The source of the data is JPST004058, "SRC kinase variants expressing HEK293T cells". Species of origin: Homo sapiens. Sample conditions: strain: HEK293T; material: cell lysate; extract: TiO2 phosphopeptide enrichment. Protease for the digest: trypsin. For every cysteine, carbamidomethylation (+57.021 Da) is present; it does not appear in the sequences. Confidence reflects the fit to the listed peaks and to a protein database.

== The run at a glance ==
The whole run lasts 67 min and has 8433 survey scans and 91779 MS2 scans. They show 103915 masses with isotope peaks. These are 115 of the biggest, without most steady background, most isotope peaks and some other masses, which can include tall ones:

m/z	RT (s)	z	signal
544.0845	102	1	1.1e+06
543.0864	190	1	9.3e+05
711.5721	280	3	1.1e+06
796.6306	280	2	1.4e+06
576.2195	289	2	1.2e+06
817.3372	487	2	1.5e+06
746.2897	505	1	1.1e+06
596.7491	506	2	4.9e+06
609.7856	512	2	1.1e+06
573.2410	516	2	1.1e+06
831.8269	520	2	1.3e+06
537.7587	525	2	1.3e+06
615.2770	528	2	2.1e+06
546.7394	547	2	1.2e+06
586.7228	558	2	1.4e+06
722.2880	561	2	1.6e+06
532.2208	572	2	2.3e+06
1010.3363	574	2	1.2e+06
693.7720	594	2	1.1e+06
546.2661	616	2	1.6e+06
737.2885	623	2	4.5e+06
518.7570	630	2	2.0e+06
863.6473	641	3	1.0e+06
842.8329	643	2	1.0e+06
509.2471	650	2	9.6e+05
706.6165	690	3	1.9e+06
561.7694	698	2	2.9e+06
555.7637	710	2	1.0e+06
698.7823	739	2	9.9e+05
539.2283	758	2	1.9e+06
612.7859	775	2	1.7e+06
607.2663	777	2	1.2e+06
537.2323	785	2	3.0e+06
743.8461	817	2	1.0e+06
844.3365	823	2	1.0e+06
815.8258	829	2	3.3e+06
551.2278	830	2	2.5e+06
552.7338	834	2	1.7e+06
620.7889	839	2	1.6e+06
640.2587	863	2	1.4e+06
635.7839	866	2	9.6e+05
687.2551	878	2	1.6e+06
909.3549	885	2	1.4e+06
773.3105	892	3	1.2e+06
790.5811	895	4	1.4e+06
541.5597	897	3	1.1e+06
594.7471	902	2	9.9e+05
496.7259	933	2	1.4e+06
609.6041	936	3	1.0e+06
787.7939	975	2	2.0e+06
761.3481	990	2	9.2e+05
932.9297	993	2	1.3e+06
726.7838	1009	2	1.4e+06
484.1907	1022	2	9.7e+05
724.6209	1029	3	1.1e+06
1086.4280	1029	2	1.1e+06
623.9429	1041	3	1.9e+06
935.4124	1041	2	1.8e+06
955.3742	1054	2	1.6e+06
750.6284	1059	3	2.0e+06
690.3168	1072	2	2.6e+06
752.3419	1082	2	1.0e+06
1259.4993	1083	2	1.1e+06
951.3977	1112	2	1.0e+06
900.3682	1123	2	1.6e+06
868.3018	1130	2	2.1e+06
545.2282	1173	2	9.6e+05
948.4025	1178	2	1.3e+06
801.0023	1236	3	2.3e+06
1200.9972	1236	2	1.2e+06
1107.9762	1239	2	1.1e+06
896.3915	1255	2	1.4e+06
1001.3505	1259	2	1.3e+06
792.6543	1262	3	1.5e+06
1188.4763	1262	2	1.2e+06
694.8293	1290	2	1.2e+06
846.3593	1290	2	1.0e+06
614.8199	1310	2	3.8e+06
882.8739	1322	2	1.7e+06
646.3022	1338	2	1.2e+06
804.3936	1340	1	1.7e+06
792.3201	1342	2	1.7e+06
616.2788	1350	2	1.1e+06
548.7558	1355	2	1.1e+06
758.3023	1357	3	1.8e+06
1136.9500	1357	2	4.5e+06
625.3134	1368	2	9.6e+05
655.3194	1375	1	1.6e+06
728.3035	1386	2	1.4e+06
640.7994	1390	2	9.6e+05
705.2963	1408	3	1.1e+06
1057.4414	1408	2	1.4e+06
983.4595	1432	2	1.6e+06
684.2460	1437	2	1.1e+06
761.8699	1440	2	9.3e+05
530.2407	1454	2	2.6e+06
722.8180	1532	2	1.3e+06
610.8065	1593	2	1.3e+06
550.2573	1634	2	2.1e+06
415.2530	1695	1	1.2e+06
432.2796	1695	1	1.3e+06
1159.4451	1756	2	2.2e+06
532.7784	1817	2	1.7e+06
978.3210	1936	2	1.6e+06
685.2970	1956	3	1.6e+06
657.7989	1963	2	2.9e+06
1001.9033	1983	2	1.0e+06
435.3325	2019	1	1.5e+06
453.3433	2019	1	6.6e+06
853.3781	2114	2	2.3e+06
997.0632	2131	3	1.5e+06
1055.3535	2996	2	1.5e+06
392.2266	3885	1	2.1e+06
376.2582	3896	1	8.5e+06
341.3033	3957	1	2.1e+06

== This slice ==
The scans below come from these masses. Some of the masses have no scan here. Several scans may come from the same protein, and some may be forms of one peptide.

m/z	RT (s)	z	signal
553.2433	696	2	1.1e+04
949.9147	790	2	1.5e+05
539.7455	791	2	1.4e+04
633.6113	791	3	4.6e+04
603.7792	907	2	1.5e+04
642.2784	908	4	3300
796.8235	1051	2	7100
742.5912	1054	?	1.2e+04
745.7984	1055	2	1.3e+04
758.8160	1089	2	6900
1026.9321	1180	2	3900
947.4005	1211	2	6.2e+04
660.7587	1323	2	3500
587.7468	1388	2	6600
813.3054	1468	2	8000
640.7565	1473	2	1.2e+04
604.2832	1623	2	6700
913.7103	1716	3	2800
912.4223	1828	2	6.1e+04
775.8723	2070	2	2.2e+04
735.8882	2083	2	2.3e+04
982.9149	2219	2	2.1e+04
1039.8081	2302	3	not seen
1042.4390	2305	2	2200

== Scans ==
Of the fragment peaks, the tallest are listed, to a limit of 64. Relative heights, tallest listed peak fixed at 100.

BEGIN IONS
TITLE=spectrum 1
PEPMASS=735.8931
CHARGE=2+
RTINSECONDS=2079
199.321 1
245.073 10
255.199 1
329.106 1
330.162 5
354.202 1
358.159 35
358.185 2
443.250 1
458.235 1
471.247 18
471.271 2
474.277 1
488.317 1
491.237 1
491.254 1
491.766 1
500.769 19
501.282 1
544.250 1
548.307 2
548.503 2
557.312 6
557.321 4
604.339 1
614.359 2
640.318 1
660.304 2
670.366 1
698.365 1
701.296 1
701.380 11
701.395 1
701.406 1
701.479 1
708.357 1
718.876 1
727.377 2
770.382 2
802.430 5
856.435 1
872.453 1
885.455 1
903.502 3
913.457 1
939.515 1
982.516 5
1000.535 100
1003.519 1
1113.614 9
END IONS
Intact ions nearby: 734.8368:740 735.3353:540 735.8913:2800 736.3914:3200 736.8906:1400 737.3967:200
Ions assigned:
491.25,y4
604.34,y5 +I
701.38,y6 +P
802.43,y7 +T
1000.54,y9 +PT
500.77,y9²⁺
1113.61,y10 +L
557.31,y10²⁺
245.07,b2 +DE
358.16,b3 +I
471.25,b4 +L
770.38,b7 +PTT
885.46,y8-H2O
982.52,y9-H2O
491.77,y9-H2O²⁺
548.31,y10-H2O²⁺
330.16,a3
443.25,a4
727.38,p-NH3²⁺
Suggested sequence: DEILPTTPISEQK
Estimated confidence: secure

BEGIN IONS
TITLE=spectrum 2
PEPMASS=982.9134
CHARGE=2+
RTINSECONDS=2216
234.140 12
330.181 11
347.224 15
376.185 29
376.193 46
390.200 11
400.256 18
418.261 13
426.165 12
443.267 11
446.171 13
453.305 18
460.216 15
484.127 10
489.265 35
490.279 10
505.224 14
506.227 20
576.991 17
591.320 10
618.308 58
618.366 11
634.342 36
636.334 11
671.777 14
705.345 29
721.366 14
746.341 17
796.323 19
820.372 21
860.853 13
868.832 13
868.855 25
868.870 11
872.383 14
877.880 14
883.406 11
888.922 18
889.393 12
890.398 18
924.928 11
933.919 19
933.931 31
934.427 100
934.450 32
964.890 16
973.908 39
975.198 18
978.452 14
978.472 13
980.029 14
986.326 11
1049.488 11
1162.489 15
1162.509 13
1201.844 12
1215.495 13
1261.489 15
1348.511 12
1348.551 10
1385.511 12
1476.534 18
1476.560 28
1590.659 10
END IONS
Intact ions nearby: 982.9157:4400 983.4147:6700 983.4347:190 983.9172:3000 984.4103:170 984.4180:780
Ions assigned:
234.14,y2 +SK
347.22,y3 +L
418.26,y4 +A
634.34,y6 +SE
721.37,y7 +S
978.45,y9 +PC
1476.56,y13
868.86,y15²⁺ +FI
376.19,b3 +LDF
489.27,b4 +I
618.31,b5 +E
705.35,b6 +S
820.37,b7 +D
400.26,y4-H2O
1162.51,y11-H3PO4
746.34,y14-H3PO4²⁺
889.39,b8-H3PO4
933.93,p-H3PO4²⁺
973.91,p-H2O²⁺
390.20,internal FIE
505.22,internal DFIE
Suggested sequence: LDFIESDS[Phospho]PCSSEALSK
Estimated confidence: secure

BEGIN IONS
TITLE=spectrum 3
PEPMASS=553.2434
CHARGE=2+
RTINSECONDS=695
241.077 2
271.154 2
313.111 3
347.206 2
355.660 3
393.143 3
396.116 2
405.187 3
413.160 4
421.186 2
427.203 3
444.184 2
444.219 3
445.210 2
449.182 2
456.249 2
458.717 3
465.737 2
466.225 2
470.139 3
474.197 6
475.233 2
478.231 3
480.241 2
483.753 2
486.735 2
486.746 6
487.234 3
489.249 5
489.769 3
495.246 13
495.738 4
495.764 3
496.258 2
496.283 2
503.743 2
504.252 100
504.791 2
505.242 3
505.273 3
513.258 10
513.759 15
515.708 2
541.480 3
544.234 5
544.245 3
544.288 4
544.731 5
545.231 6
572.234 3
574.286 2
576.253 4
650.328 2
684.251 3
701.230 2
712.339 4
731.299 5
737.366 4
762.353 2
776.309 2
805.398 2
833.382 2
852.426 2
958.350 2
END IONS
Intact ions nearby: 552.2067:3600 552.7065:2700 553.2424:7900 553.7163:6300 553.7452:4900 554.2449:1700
Ions assigned:
347.21,y3 +TAR
271.15,b2 +RN
445.21,b4 +SS
650.33,y6-H3PO4
737.37,y7-H3PO4
427.20,b4-H2O
762.35,b7-H3PO4
833.38,b8-H3PO4
504.25,p-H3PO4²⁺
544.23,p-H2O²⁺
544.73,p-NH3²⁺
545.23,p-NH3²⁺+i
Suggested sequence: RNSSFS[Phospho]TAR
Estimated confidence: favoured
Competing matches: RNSS[Phospho]FSTAR, outside chance; RNS[Phospho]SFSTAR, outside chance; RNSSFST[Phospho]AR, outside chance
The doubt is over which residue is modified.

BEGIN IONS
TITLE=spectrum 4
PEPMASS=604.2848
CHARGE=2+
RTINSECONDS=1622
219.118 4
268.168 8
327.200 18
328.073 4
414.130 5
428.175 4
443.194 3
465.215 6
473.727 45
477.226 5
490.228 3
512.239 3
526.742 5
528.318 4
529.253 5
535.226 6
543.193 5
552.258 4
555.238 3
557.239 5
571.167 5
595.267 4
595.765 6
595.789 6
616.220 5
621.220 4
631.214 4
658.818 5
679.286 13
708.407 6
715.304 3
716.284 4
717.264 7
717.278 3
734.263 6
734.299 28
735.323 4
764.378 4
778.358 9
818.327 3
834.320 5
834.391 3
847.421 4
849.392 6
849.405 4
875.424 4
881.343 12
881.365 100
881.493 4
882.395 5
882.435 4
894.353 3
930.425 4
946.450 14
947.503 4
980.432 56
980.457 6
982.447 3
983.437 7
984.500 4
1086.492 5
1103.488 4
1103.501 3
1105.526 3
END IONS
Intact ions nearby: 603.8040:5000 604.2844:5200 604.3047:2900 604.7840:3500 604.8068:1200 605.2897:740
Ions assigned:
490.23,y4
734.30,y6 +ED
881.37,y7 +F
980.43,y8 +V
327.20,b3 +NLV
716.28,y6-H2O
717.26,y6-NH3
595.27,p-H2O²⁺
595.77,p-NH3²⁺
Suggested sequence: NLVFEDNDNK
Estimated confidence: probable
Another precursor seems to contribute: FLPAVSDENSK [z=2] - b5 528.32, y6 679.29, y7 778.36, y8 849.39, y9 946.45

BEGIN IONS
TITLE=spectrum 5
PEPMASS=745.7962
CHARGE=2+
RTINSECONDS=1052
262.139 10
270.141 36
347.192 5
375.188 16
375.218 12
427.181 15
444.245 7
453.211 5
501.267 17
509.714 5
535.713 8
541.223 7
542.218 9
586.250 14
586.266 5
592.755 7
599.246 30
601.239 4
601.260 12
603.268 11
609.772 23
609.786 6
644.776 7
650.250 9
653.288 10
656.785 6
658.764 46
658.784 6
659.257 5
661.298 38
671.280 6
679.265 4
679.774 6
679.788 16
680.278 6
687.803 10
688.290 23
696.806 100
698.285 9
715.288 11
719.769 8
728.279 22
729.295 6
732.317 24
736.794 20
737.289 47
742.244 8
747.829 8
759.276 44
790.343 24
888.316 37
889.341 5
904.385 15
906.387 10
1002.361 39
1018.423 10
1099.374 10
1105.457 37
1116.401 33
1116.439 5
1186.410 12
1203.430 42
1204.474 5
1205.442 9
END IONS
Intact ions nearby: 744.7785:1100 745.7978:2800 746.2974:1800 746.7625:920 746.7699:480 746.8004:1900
Ions assigned:
262.14,y2 +DK
375.22,y3 +L
542.22,y4 +S[Phospho]
599.25,y5 +G
759.28,y6 +C
888.32,y7 +E
1002.36,y8 +N
1116.40,y9 +N
1203.43,y10 +S
658.76,y11²⁺ +L
375.19,b4
603.27,b6 +NN
732.32,b7 +E
444.25,y4-H3PO4
501.27,y5-H3PO4
661.30,y6-H3PO4
742.24,y6-NH3
790.34,y7-H3PO4
904.39,y8-H3PO4
1018.42,y9-H3PO4
1099.37,y9-NH3
509.71,y9-H3PO4²⁺
1105.46,y10-H3PO4
1186.41,y10-NH3
609.77,y11-H3PO4²⁺
650.25,y11-NH3²⁺
653.29,y12-H3PO4²⁺
270.14,b3-H2O
586.25,b6-NH3
715.29,b7-NH3
347.19,a4
696.81,p-H3PO4²⁺
736.79,p-H2O²⁺
737.29,p-NH3²⁺
Suggested sequence: SSLSNNECGS[Phospho]LDK
Estimated confidence: secure

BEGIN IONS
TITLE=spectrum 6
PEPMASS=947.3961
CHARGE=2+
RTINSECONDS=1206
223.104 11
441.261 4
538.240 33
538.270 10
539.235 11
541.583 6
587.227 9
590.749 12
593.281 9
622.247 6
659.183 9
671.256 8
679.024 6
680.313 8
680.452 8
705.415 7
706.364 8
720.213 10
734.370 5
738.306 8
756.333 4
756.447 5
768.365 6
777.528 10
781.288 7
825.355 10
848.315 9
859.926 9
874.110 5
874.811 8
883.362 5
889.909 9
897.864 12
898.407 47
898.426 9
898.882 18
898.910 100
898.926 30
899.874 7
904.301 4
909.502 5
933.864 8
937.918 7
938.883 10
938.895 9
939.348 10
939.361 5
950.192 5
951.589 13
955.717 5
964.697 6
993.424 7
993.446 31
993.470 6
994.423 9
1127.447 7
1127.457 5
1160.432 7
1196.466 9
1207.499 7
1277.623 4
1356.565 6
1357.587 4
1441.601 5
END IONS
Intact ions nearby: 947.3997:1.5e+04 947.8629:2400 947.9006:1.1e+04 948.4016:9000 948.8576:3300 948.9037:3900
Ions assigned:
593.28,y5
680.31,y6 +S
993.45,y9 +PES
1160.43,y10 +S[Phospho]
1356.57,y12 +PV
538.24,b4
734.37,b6 +PV
1127.46,b9 +S[Phospho]PE
883.36,b7-H2O
1196.47,b10-H2O
825.36,b15-H3PO4²⁺
706.36,a6
898.41,p-H3PO4²⁺
938.88,p-NH3²⁺
898.91,p-H3PO4²⁺+i
Suggested sequence: S[Phospho]RLTPVS[Phospho]PESSSTEEK
Estimated confidence: favoured
Competing matches: SRLT[Phospho]PVS[Phospho]PESSSTEEK, outside chance
The doubt is over which residue is modified.

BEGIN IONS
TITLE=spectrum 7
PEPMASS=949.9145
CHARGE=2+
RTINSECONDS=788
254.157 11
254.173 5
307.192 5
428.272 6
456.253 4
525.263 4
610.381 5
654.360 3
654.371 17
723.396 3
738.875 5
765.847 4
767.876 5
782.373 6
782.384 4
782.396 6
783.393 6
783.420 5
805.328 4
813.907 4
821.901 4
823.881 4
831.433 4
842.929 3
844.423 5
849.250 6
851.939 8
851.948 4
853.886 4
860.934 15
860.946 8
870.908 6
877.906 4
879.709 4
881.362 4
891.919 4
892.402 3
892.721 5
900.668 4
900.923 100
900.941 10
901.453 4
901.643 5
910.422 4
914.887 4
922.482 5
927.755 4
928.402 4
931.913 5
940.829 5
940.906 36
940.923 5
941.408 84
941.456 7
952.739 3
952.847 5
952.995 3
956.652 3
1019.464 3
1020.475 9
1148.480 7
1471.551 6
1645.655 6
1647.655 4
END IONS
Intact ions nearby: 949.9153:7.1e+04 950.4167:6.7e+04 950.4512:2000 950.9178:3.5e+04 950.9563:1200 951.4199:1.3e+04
Ions assigned:
428.27,y3 +RPR
654.37,y5 +PE
1019.46,y8 +PTS[Phospho]
1645.66,y14
254.16,b2 +RP
1471.55,b13
723.40,y6-H3PO4
307.19,b3-H2O
782.38,b8-H3PO4
805.33,b14-H2O²⁺
900.92,p-H3PO4²⁺
940.91,p-H2O²⁺
941.41,p-NH3²⁺
Suggested sequence: RPAEATSS[Phospho]PTS[Phospho]PERPR
Estimated confidence: uncertain
Competing matches: RPAEATS[Phospho]SPTS[Phospho]PERPR, outside chance; RPAEAT[Phospho]SSPTS[Phospho]PERPR, outside chance
The doubt is over which residue is modified.

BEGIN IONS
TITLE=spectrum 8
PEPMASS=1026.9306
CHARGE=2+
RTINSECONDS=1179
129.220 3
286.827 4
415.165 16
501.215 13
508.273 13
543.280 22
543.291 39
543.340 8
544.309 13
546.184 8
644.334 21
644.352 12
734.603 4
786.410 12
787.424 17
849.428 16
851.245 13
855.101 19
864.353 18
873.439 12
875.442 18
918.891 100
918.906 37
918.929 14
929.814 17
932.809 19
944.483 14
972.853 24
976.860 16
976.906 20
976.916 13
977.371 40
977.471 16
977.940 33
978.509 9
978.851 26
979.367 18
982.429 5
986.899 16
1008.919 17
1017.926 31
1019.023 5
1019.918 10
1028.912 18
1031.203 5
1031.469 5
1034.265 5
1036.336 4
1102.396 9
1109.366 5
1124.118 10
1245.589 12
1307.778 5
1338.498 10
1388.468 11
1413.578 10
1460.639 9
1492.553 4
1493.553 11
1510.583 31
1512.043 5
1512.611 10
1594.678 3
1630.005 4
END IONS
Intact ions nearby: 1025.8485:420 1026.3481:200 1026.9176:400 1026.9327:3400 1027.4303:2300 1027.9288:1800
Ions assigned:
543.29,y5
644.33,y6 +T
786.41,y8 +AA
873.44,y9 +S
944.48,y10 +A
1245.59,y13 +GDE
918.89,y20²⁺
1109.37,b12
1338.50,b15 +ASA
1510.58,b17 +AT
1492.55,b17-H2O
977.94,p-H3PO4²⁺
1017.93,p-H2O²⁺
Suggested sequence: ESPGVGGGS[Phospho]GDEASAATPPSSR
Estimated confidence: probable
Competing matches: ES[Phospho]PGVGGGSGDEASAATPPSSR, outside chance
The doubt is over which residue is modified.

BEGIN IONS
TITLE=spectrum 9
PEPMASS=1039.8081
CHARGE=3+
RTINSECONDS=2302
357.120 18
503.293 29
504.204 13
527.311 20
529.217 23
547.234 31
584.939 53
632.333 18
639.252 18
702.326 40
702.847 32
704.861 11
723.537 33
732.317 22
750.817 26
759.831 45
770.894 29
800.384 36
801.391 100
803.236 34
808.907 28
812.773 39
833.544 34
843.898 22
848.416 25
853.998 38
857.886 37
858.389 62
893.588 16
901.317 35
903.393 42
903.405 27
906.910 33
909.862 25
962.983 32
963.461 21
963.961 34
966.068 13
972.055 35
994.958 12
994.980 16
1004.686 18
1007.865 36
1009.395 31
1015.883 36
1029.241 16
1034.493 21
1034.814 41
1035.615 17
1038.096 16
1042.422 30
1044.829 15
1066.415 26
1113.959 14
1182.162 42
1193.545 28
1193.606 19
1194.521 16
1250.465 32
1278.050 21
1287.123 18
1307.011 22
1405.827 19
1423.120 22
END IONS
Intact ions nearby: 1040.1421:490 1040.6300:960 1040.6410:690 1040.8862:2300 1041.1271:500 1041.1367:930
Ions assigned:
632.33,y5
848.42,y7 +SE
702.33,y12²⁺
800.38,y14²⁺ +PV
547.23,b6
759.83,b15²⁺
857.89,b17²⁺ +PV
963.46,y18-H2O²⁺
963.96,y18-NH3²⁺
529.22,b6-H2O
750.82,b15-H2O²⁺
808.91,b17-H3PO4²⁺
858.39,b17²⁺+i
Suggested sequence: SSVSDAPVHIT[Phospho]ASGEPVPISEESEELDQK
Estimated confidence: outside chance
Competing matches: SSVSDAPVHITAS[Phospho]GEPVPISEESEELDQK, outside chance; S[Phospho]SVSDAPVHITASGEPVPISEESEELDQK, outside chance
The doubt is over which residue is modified.

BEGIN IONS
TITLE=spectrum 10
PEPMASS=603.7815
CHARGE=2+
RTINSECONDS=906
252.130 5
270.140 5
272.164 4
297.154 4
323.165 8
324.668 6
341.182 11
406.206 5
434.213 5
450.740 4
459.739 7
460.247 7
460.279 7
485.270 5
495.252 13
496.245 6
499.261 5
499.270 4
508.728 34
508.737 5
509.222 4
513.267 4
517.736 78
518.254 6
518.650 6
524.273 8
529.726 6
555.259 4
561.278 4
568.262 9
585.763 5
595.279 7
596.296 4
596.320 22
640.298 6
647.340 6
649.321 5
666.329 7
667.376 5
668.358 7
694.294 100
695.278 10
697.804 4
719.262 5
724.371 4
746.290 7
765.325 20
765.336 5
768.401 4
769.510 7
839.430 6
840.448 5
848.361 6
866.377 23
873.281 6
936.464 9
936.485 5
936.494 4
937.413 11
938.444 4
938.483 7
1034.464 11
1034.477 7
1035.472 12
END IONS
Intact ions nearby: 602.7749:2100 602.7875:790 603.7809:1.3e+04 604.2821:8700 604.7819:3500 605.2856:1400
Ions assigned:
694.29,y6
765.33,y7 +A
866.38,y8 +T
937.41,y9 +A
1034.46,y10 +P
517.74,y10²⁺
568.26,y11²⁺ +T
270.14,b3 +ATP
341.18,b4 +A
513.27,b6 +TA
848.36,b9 +PGT[Phospho]
499.26,y5-H3PO4
596.32,y6-H3PO4
768.40,y8-H3PO4
839.43,y9-H3PO4
936.49,y10-H3PO4
508.73,y10-H2O²⁺
509.22,y10-NH3²⁺
252.13,b3-H2O
495.25,b6-H2O
649.32,b8-H2O
485.27,a6
1035.47,y10+i
Suggested sequence: ATPATAPGT[Phospho]SPR
Estimated confidence: uncertain
Competing matches: ATPATAPGTS[Phospho]PR, uncertain
The doubt is over which residue is modified.

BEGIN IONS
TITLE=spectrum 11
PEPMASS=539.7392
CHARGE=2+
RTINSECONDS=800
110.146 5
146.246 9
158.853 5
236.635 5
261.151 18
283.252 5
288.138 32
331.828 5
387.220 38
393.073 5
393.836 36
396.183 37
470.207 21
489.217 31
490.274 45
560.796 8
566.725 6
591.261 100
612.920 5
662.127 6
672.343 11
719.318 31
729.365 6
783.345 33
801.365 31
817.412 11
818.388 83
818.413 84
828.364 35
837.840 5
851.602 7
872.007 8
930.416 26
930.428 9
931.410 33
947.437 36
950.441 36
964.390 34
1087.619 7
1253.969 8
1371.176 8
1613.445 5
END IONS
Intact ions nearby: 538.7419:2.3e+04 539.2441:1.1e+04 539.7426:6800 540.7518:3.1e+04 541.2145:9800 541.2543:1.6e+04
Ions assigned:
591.26,y5
719.32,y6 +Q
818.39,y7 +V
947.44,y8 +E
801.37,y7-NH3
930.42,y8-NH3
470.21,b4-H2O
Suggested sequence: MEVQGEEEK
Estimated confidence: secure

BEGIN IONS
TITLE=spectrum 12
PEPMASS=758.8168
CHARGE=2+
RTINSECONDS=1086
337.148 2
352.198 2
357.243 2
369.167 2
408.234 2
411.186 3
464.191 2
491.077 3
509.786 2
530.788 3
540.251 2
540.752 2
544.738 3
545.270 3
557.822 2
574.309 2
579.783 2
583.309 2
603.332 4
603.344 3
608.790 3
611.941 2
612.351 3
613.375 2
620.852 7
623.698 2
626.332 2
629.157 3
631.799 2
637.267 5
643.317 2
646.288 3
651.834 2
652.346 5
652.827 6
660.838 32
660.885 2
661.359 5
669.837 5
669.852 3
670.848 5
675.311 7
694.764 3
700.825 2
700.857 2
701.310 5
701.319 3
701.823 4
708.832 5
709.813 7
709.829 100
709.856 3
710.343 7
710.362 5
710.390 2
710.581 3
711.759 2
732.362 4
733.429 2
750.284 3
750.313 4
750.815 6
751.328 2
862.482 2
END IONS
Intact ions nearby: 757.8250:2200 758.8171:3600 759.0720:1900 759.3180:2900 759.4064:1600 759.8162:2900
Ions assigned: nothing assigned
Suggested sequence: unknown

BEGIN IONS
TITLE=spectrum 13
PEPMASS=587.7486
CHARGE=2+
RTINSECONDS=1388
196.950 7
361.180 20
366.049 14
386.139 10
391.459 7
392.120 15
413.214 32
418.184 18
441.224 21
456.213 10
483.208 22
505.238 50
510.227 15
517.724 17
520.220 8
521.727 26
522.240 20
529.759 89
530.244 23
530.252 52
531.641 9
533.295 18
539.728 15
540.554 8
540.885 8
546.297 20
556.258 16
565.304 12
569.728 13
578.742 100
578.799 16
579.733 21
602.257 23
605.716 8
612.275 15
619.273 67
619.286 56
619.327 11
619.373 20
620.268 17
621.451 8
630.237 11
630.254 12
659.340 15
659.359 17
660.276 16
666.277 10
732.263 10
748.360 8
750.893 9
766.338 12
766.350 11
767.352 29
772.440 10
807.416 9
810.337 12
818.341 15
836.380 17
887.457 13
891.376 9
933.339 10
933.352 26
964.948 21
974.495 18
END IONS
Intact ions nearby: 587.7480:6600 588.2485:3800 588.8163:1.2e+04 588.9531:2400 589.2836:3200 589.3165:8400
Ions assigned:
361.18,y3 +EGR
505.24,y5 +GS
619.27,y6 +N
766.35,y7 +F
933.35,y8 +S[Phospho]
602.26,y6-NH3
418.18,y8-H3PO4²⁺
392.12,b3-NH3
578.74,p-H2O²⁺
Suggested sequence: QIS[Phospho]FNGSEGR
Estimated confidence: secure

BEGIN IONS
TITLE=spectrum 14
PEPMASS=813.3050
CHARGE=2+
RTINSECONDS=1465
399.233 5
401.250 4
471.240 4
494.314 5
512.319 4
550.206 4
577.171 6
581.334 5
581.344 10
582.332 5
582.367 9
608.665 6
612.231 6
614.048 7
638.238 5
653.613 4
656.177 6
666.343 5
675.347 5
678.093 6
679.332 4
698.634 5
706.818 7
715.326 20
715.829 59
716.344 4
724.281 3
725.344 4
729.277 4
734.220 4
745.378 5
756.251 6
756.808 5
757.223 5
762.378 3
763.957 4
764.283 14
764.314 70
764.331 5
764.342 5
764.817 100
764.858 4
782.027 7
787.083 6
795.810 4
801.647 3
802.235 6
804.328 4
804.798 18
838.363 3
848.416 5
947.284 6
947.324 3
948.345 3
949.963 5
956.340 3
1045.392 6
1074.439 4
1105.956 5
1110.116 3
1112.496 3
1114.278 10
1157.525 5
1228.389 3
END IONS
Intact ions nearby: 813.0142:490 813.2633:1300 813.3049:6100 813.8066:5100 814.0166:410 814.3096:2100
Ions assigned: nothing assigned
Suggested sequence: not identified

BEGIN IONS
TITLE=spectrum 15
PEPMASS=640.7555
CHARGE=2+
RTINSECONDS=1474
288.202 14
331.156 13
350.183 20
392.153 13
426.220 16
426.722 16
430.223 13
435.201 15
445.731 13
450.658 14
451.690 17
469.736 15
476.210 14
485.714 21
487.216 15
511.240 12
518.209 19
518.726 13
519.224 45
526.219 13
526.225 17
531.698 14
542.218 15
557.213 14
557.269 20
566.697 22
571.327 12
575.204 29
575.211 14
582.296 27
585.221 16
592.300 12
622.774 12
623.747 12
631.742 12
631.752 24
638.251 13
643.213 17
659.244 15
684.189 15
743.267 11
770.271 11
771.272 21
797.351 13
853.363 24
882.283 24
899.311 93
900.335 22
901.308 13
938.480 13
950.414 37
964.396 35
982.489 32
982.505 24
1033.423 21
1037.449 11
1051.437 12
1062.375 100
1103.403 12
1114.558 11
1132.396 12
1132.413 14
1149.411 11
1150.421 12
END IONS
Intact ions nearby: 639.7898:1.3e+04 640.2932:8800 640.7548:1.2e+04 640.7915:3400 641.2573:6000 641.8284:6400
Ions assigned:
511.24,y4
331.16,b3 +KSD
770.27,b7
899.31,b8 +E
1062.38,b9 +Y
531.70,b9²⁺
1149.41,b10 +S
575.21,b10²⁺
487.22,b5-H3PO4
882.28,b8-NH3
964.40,b9-H3PO4
1051.44,b10-H3PO4
1132.40,b10-NH3
526.22,b10-H3PO4²⁺
566.70,b10-NH3²⁺
631.75,p-H2O²⁺
1150.42,b10+i
Suggested sequence: KSDS[Phospho]SGQEYSL
Estimated confidence: uncertain
Competing matches: KSDSS[Phospho]GQEYSL, outside chance; KS[Phospho]DSSGQEYSL, outside chance
The doubt is over which residue is modified.

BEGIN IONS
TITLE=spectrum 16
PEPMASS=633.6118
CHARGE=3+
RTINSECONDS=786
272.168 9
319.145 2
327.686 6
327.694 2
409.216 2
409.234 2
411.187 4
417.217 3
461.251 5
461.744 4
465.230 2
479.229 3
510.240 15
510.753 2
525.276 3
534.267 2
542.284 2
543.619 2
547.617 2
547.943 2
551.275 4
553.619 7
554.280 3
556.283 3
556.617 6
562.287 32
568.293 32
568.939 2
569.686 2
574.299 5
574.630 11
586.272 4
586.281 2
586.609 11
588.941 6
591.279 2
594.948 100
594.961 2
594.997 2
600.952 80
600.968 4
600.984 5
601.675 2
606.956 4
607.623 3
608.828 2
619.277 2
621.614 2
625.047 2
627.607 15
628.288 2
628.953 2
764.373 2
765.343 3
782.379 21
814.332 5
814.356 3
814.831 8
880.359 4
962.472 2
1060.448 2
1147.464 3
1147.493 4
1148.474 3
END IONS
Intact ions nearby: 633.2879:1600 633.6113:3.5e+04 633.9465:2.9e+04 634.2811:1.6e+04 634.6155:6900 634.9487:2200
Ions assigned:
272.17,y2 +PR
327.69,y5²⁺ +PER
411.19,y6²⁺ +S[Phospho]
510.24,y8²⁺ +PT
525.28,b5
880.36,b8 +TSS[Phospho]
814.33,b14²⁺
461.25,y8-H3PO4²⁺
814.83,y14-NH3²⁺
782.38,b8-H3PO4
1060.45,b10-H2O
1147.46,b11-H3PO4
765.34,b14-H3PO4²⁺
600.95,p-H3PO4³⁺
627.61,p-H2O³⁺
1148.47,b11-H3PO4+i
Suggested sequence: RPAEATSS[Phospho]PTS[Phospho]PERPR
Estimated confidence: favoured
Competing matches: RPAEAT[Phospho]SSPTS[Phospho]PERPR, outside chance
The doubt is over which residue is modified.

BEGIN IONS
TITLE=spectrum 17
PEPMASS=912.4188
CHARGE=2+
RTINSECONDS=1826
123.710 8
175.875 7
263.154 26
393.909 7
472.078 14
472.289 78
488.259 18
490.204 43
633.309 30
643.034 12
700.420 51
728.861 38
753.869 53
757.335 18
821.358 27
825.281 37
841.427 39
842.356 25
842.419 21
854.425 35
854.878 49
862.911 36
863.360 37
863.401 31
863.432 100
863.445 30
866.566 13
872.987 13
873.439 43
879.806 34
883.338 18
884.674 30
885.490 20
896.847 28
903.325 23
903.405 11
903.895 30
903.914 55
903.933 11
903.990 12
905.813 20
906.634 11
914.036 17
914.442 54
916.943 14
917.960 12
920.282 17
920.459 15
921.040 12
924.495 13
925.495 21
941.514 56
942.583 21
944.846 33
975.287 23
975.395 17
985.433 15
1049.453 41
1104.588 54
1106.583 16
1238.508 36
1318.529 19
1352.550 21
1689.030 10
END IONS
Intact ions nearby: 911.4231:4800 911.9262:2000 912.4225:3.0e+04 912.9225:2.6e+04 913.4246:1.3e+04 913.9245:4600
Ions assigned:
472.29,y4
941.51,y9
1104.59,y10 +Y
883.34,b7
1238.51,b11
1352.55,b12 +N
924.50,y9-NH3
854.88,y15-H2O²⁺
842.36,b8-H3PO4
863.43,p-H3PO4²⁺
903.41,p-H2O²⁺
903.91,p-NH3²⁺
Suggested sequence: PQTS[Phospho]PEYGQGINPISR
Estimated confidence: outside chance
Competing matches: PQT[Phospho]SPEYGQGINPISR, outside chance
The doubt is over which residue is modified.

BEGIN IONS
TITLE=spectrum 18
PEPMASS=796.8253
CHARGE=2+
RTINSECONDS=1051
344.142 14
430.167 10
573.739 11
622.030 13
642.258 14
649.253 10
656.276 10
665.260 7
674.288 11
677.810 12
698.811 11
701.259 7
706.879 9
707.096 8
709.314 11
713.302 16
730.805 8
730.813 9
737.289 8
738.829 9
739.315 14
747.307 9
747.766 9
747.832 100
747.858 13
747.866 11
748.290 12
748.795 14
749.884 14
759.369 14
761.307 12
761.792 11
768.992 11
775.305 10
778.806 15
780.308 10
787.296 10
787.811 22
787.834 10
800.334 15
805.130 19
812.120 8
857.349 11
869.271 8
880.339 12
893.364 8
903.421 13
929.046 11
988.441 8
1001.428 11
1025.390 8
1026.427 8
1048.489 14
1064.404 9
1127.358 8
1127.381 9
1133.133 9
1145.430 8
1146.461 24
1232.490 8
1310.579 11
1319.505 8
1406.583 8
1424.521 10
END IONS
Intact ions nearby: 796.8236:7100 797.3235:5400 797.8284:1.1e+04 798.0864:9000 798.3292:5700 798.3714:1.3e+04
Ions assigned:
656.28,y6
713.30,y7 +G
800.33,y8 +S
857.35,y9 +G
1232.49,y14
1319.51,y15 +S
649.25,b7
880.34,b10 +SGS
759.37,y9-H3PO4
903.42,y11-H3PO4
430.17,b4-H2O
775.31,b9-H2O
747.83,p-H3PO4²⁺
787.81,p-H2O²⁺
Suggested sequence: WSSSGSGSGSGSGS[Phospho]LGR
Estimated confidence: favoured
Competing matches: WSSSGSGSGSGS[Phospho]GSLGR, outside chance
The doubt is over which residue is modified.

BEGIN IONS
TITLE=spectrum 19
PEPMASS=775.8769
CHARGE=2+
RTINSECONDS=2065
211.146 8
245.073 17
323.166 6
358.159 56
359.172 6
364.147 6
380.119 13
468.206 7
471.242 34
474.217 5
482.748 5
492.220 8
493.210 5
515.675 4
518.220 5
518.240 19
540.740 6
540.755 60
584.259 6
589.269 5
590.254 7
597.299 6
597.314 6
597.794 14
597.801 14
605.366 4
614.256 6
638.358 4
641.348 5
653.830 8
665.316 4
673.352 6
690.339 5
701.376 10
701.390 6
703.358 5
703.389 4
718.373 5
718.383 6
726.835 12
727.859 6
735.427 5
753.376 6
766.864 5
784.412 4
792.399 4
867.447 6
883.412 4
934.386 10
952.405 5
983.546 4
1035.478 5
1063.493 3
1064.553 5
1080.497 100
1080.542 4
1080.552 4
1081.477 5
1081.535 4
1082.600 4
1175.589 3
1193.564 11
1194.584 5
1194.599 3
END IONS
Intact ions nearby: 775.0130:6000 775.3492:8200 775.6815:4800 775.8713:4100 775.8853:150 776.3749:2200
Compared with scan 1, the neutral mass is about 79.97 Da heavier. Recurring here: that scan's b2, b3, b4 and y6. Moved by the same mass, divided by the ion's charge: scan 1's y9 to 1080.50, y9²⁺ to 540.76, y10 to 1193.56, y10²⁺ to 597.30.
Ions assigned:
701.38,y6
492.22,y8²⁺ +TT[Phospho]
1080.50,y9 +P
540.76,y9²⁺
1193.56,y10 +L
597.30,y10²⁺
653.83,y11²⁺ +I
245.07,b2 +DE
358.16,b3 +I
471.24,b4 +L
474.22,y4-NH3
784.41,y7-H3PO4
1175.59,y10-H2O
766.86,p-H2O²⁺
380.12,internal PTT[Phospho]
590.25,internal PTT[Phospho]PI
Suggested sequence: DEILPTT[Phospho]PISEQK
Estimated confidence: probable
Competing matches: DEILPT[Phospho]TPISEQK, outside chance
The doubt is over which residue is modified.

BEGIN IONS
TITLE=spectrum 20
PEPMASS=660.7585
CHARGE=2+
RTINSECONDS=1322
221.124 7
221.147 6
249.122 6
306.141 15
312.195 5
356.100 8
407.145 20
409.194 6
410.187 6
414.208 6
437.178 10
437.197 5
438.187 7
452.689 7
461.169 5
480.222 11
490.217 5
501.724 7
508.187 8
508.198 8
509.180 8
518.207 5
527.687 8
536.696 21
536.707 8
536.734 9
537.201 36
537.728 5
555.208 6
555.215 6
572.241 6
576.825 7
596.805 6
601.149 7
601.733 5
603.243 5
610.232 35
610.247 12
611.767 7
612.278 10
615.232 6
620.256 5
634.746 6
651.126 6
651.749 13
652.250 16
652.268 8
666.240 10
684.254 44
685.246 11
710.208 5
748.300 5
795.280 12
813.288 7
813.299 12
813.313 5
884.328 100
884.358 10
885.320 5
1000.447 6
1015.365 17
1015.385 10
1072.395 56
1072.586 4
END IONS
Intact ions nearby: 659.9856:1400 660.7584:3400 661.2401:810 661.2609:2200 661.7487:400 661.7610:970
Ions assigned:
555.21,y3 +Y[Phospho]HR
684.25,y4 +E
813.29,y5 +E
407.15,y5²⁺
884.33,y6 +A
1015.37,y7 +M
508.19,y7²⁺
1072.40,y8 +G
536.70,y8²⁺
610.23,y9²⁺ +F
249.12,b2 +TF
306.14,b3 +G
437.18,b4 +M
666.24,y4-H2O
795.28,y5-H2O
527.69,y8-H2O²⁺
490.22,b5-H2O
748.30,b7-H2O
611.77,p-H3PO4²⁺
651.75,p-H2O²⁺
652.25,p-NH3²⁺
461.17,internal MAEE
Suggested sequence: TFGMAEEY[Phospho]HR
Estimated confidence: secure

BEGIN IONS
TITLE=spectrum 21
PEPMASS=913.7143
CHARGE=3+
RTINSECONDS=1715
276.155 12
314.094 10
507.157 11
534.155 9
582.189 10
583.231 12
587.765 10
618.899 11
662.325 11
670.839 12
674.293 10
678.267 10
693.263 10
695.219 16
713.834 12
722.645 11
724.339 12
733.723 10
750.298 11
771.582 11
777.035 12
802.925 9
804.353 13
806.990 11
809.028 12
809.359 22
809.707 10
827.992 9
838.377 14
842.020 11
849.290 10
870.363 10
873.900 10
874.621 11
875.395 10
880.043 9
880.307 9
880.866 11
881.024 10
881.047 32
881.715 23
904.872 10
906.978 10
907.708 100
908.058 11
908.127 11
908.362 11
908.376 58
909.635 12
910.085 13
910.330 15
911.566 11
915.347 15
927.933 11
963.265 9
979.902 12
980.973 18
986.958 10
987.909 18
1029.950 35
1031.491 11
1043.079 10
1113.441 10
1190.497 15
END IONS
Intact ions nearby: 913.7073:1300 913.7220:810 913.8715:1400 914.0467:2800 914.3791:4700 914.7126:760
Ions assigned:
276.16,y2 +EK
838.38,y13²⁺
873.90,y14²⁺ +A
1029.95,y17²⁺ +PSQ
870.36,b16²⁺
980.97,y17-H3PO4²⁺
534.16,b5-H2O
583.23,b6-H3PO4
904.87,b17-H3PO4²⁺
881.05,p-H3PO4³⁺
907.71,p-H2O³⁺
Suggested sequence: ESS[Phospho]PAEPSQAGAYDRLS[Phospho]PHHWEK
Estimated confidence: favoured
Competing matches: ES[Phospho]SPAEPSQAGAYDRLS[Phospho]PHHWEK, outside chance
The doubt is over which residue is modified.

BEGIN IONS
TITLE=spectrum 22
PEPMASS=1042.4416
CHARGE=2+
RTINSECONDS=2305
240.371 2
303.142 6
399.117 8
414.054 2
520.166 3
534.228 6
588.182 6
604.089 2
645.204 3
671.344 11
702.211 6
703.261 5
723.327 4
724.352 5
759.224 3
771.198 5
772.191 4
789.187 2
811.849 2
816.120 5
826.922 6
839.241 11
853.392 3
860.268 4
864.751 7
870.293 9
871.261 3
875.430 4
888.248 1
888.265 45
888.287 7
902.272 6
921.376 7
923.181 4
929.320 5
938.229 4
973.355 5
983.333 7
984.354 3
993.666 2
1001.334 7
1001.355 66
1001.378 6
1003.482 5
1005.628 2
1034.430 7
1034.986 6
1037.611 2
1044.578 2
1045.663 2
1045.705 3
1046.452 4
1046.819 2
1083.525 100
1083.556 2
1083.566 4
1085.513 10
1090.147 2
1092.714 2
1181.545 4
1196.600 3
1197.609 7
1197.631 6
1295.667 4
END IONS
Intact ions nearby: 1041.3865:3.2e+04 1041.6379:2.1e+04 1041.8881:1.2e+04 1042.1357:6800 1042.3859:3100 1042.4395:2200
Ions assigned:
671.34,y5
1083.53,y9
1196.60,y10 +I
1295.67,y11 +V
789.19,b6
888.27,b7 +V
1001.36,b8 +I
399.12,b4-H2O
771.20,b6-H2O
983.33,b8-H2O
860.27,a7
973.36,a8
Suggested sequence: EGDDY[Phospho]EVIPNSNFYVSR
Estimated confidence: probable

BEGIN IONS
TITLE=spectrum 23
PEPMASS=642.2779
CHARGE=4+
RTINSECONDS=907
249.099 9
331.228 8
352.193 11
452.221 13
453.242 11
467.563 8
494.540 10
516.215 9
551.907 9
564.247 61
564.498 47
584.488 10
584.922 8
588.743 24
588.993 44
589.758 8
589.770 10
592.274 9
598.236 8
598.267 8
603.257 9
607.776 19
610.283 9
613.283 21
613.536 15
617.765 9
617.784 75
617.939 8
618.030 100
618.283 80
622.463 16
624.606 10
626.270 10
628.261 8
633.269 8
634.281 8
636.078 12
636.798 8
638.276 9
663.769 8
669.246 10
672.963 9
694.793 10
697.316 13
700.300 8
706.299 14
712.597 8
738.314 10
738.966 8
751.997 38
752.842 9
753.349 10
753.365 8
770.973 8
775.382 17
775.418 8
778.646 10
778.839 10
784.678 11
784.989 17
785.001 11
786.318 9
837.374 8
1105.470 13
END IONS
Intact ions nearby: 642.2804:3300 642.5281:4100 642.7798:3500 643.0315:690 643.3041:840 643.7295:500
Ions assigned:
331.23,y3 +ALK
775.38,y7
626.27,y11²⁺
694.79,y12²⁺ +H
551.91,y14³⁺ +HQ
738.97,y19³⁺
588.74,y20⁴⁺ +H
352.19,b3 +TLH
453.24,b4 +T
697.32,b6 +ED
589.76,b10²⁺
617.77,y11-NH3²⁺
700.30,b12-NH3²⁺
778.84,b14-H3PO4²⁺
617.78,p-H3PO4⁴⁺
588.99,y20⁴⁺+i
618.03,p-H3PO4⁴⁺+i
618.28,p-H3PO4⁴⁺+2i
Suggested sequence: TLHTEDTDHQHTAS[Phospho]HGEEEALK
Estimated confidence: favoured
Competing matches: TLHTEDTDHQHT[Phospho]ASHGEEEALK, outside chance
The doubt is over which residue is modified.

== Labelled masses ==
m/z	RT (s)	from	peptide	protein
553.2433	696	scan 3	RNSSFS[Phospho]TAR (site uncertain)	SH3PXD2A
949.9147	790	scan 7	RPAEATSS[Phospho]PTS[Phospho]PERPR (site uncertain)	MMTAG2
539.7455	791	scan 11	MEVQGEEEK	PEX14
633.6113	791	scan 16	RPAEATSS[Phospho]PTS[Phospho]PERPR (uncertain)	MMTAG2, if the peptide is right
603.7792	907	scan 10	ATPATAPGT[Phospho]SPR (site uncertain)	AGAP3
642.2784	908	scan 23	TLHTEDTDHQHTAS[Phospho]HGEEEALK (site uncertain)	WDR59
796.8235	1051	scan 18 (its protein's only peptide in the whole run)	WSSSGSGSGSGSGS[Phospho]LGR (site uncertain)	ZDHHC18 (rests on one peptide)
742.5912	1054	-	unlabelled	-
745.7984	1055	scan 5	SSLSNNECGS[Phospho]LDK	RIF1
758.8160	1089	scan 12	unlabelled	-
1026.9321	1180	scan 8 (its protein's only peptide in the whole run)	ESPGVGGGS[Phospho]GDEASAATPPSSR (site uncertain)	ZBTB22 (rests on one peptide)
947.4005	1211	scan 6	S[Phospho]RLTPVS[Phospho]PESSSTEEK (site uncertain)	SQSTM1
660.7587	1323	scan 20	TFGMAEEY[Phospho]HR	NUP93
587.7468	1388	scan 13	QIS[Phospho]FNGSEGR	CHD1
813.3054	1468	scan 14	unlabelled	-
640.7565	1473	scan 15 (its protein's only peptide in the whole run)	KSDS[Phospho]SGQEYSL (site uncertain)	KCTD3 (rests on one peptide)
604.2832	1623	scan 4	NLVFEDNDNK	PKP2
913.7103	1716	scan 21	ESS[Phospho]PAEPSQAGAYDRLS[Phospho]PHHWEK (site uncertain)	ZNF174
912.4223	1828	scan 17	PQTS[Phospho]PEYGQGINPISR (only a guess)	STAU1, if the peptide is right
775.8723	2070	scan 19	DEILPTT[Phospho]PISEQK (site uncertain)	RPS3
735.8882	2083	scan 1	DEILPTTPISEQK	RPS3
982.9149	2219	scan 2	LDFIESDS[Phospho]PCSSEALSK	EIF4G3
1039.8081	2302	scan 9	SSVSDAPVHIT[Phospho]ASGEPVPISEESEELDQK (only a guess)	CHD1, if the peptide is right
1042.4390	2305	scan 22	EGDDY[Phospho]EVIPNSNFYVSR	SMC4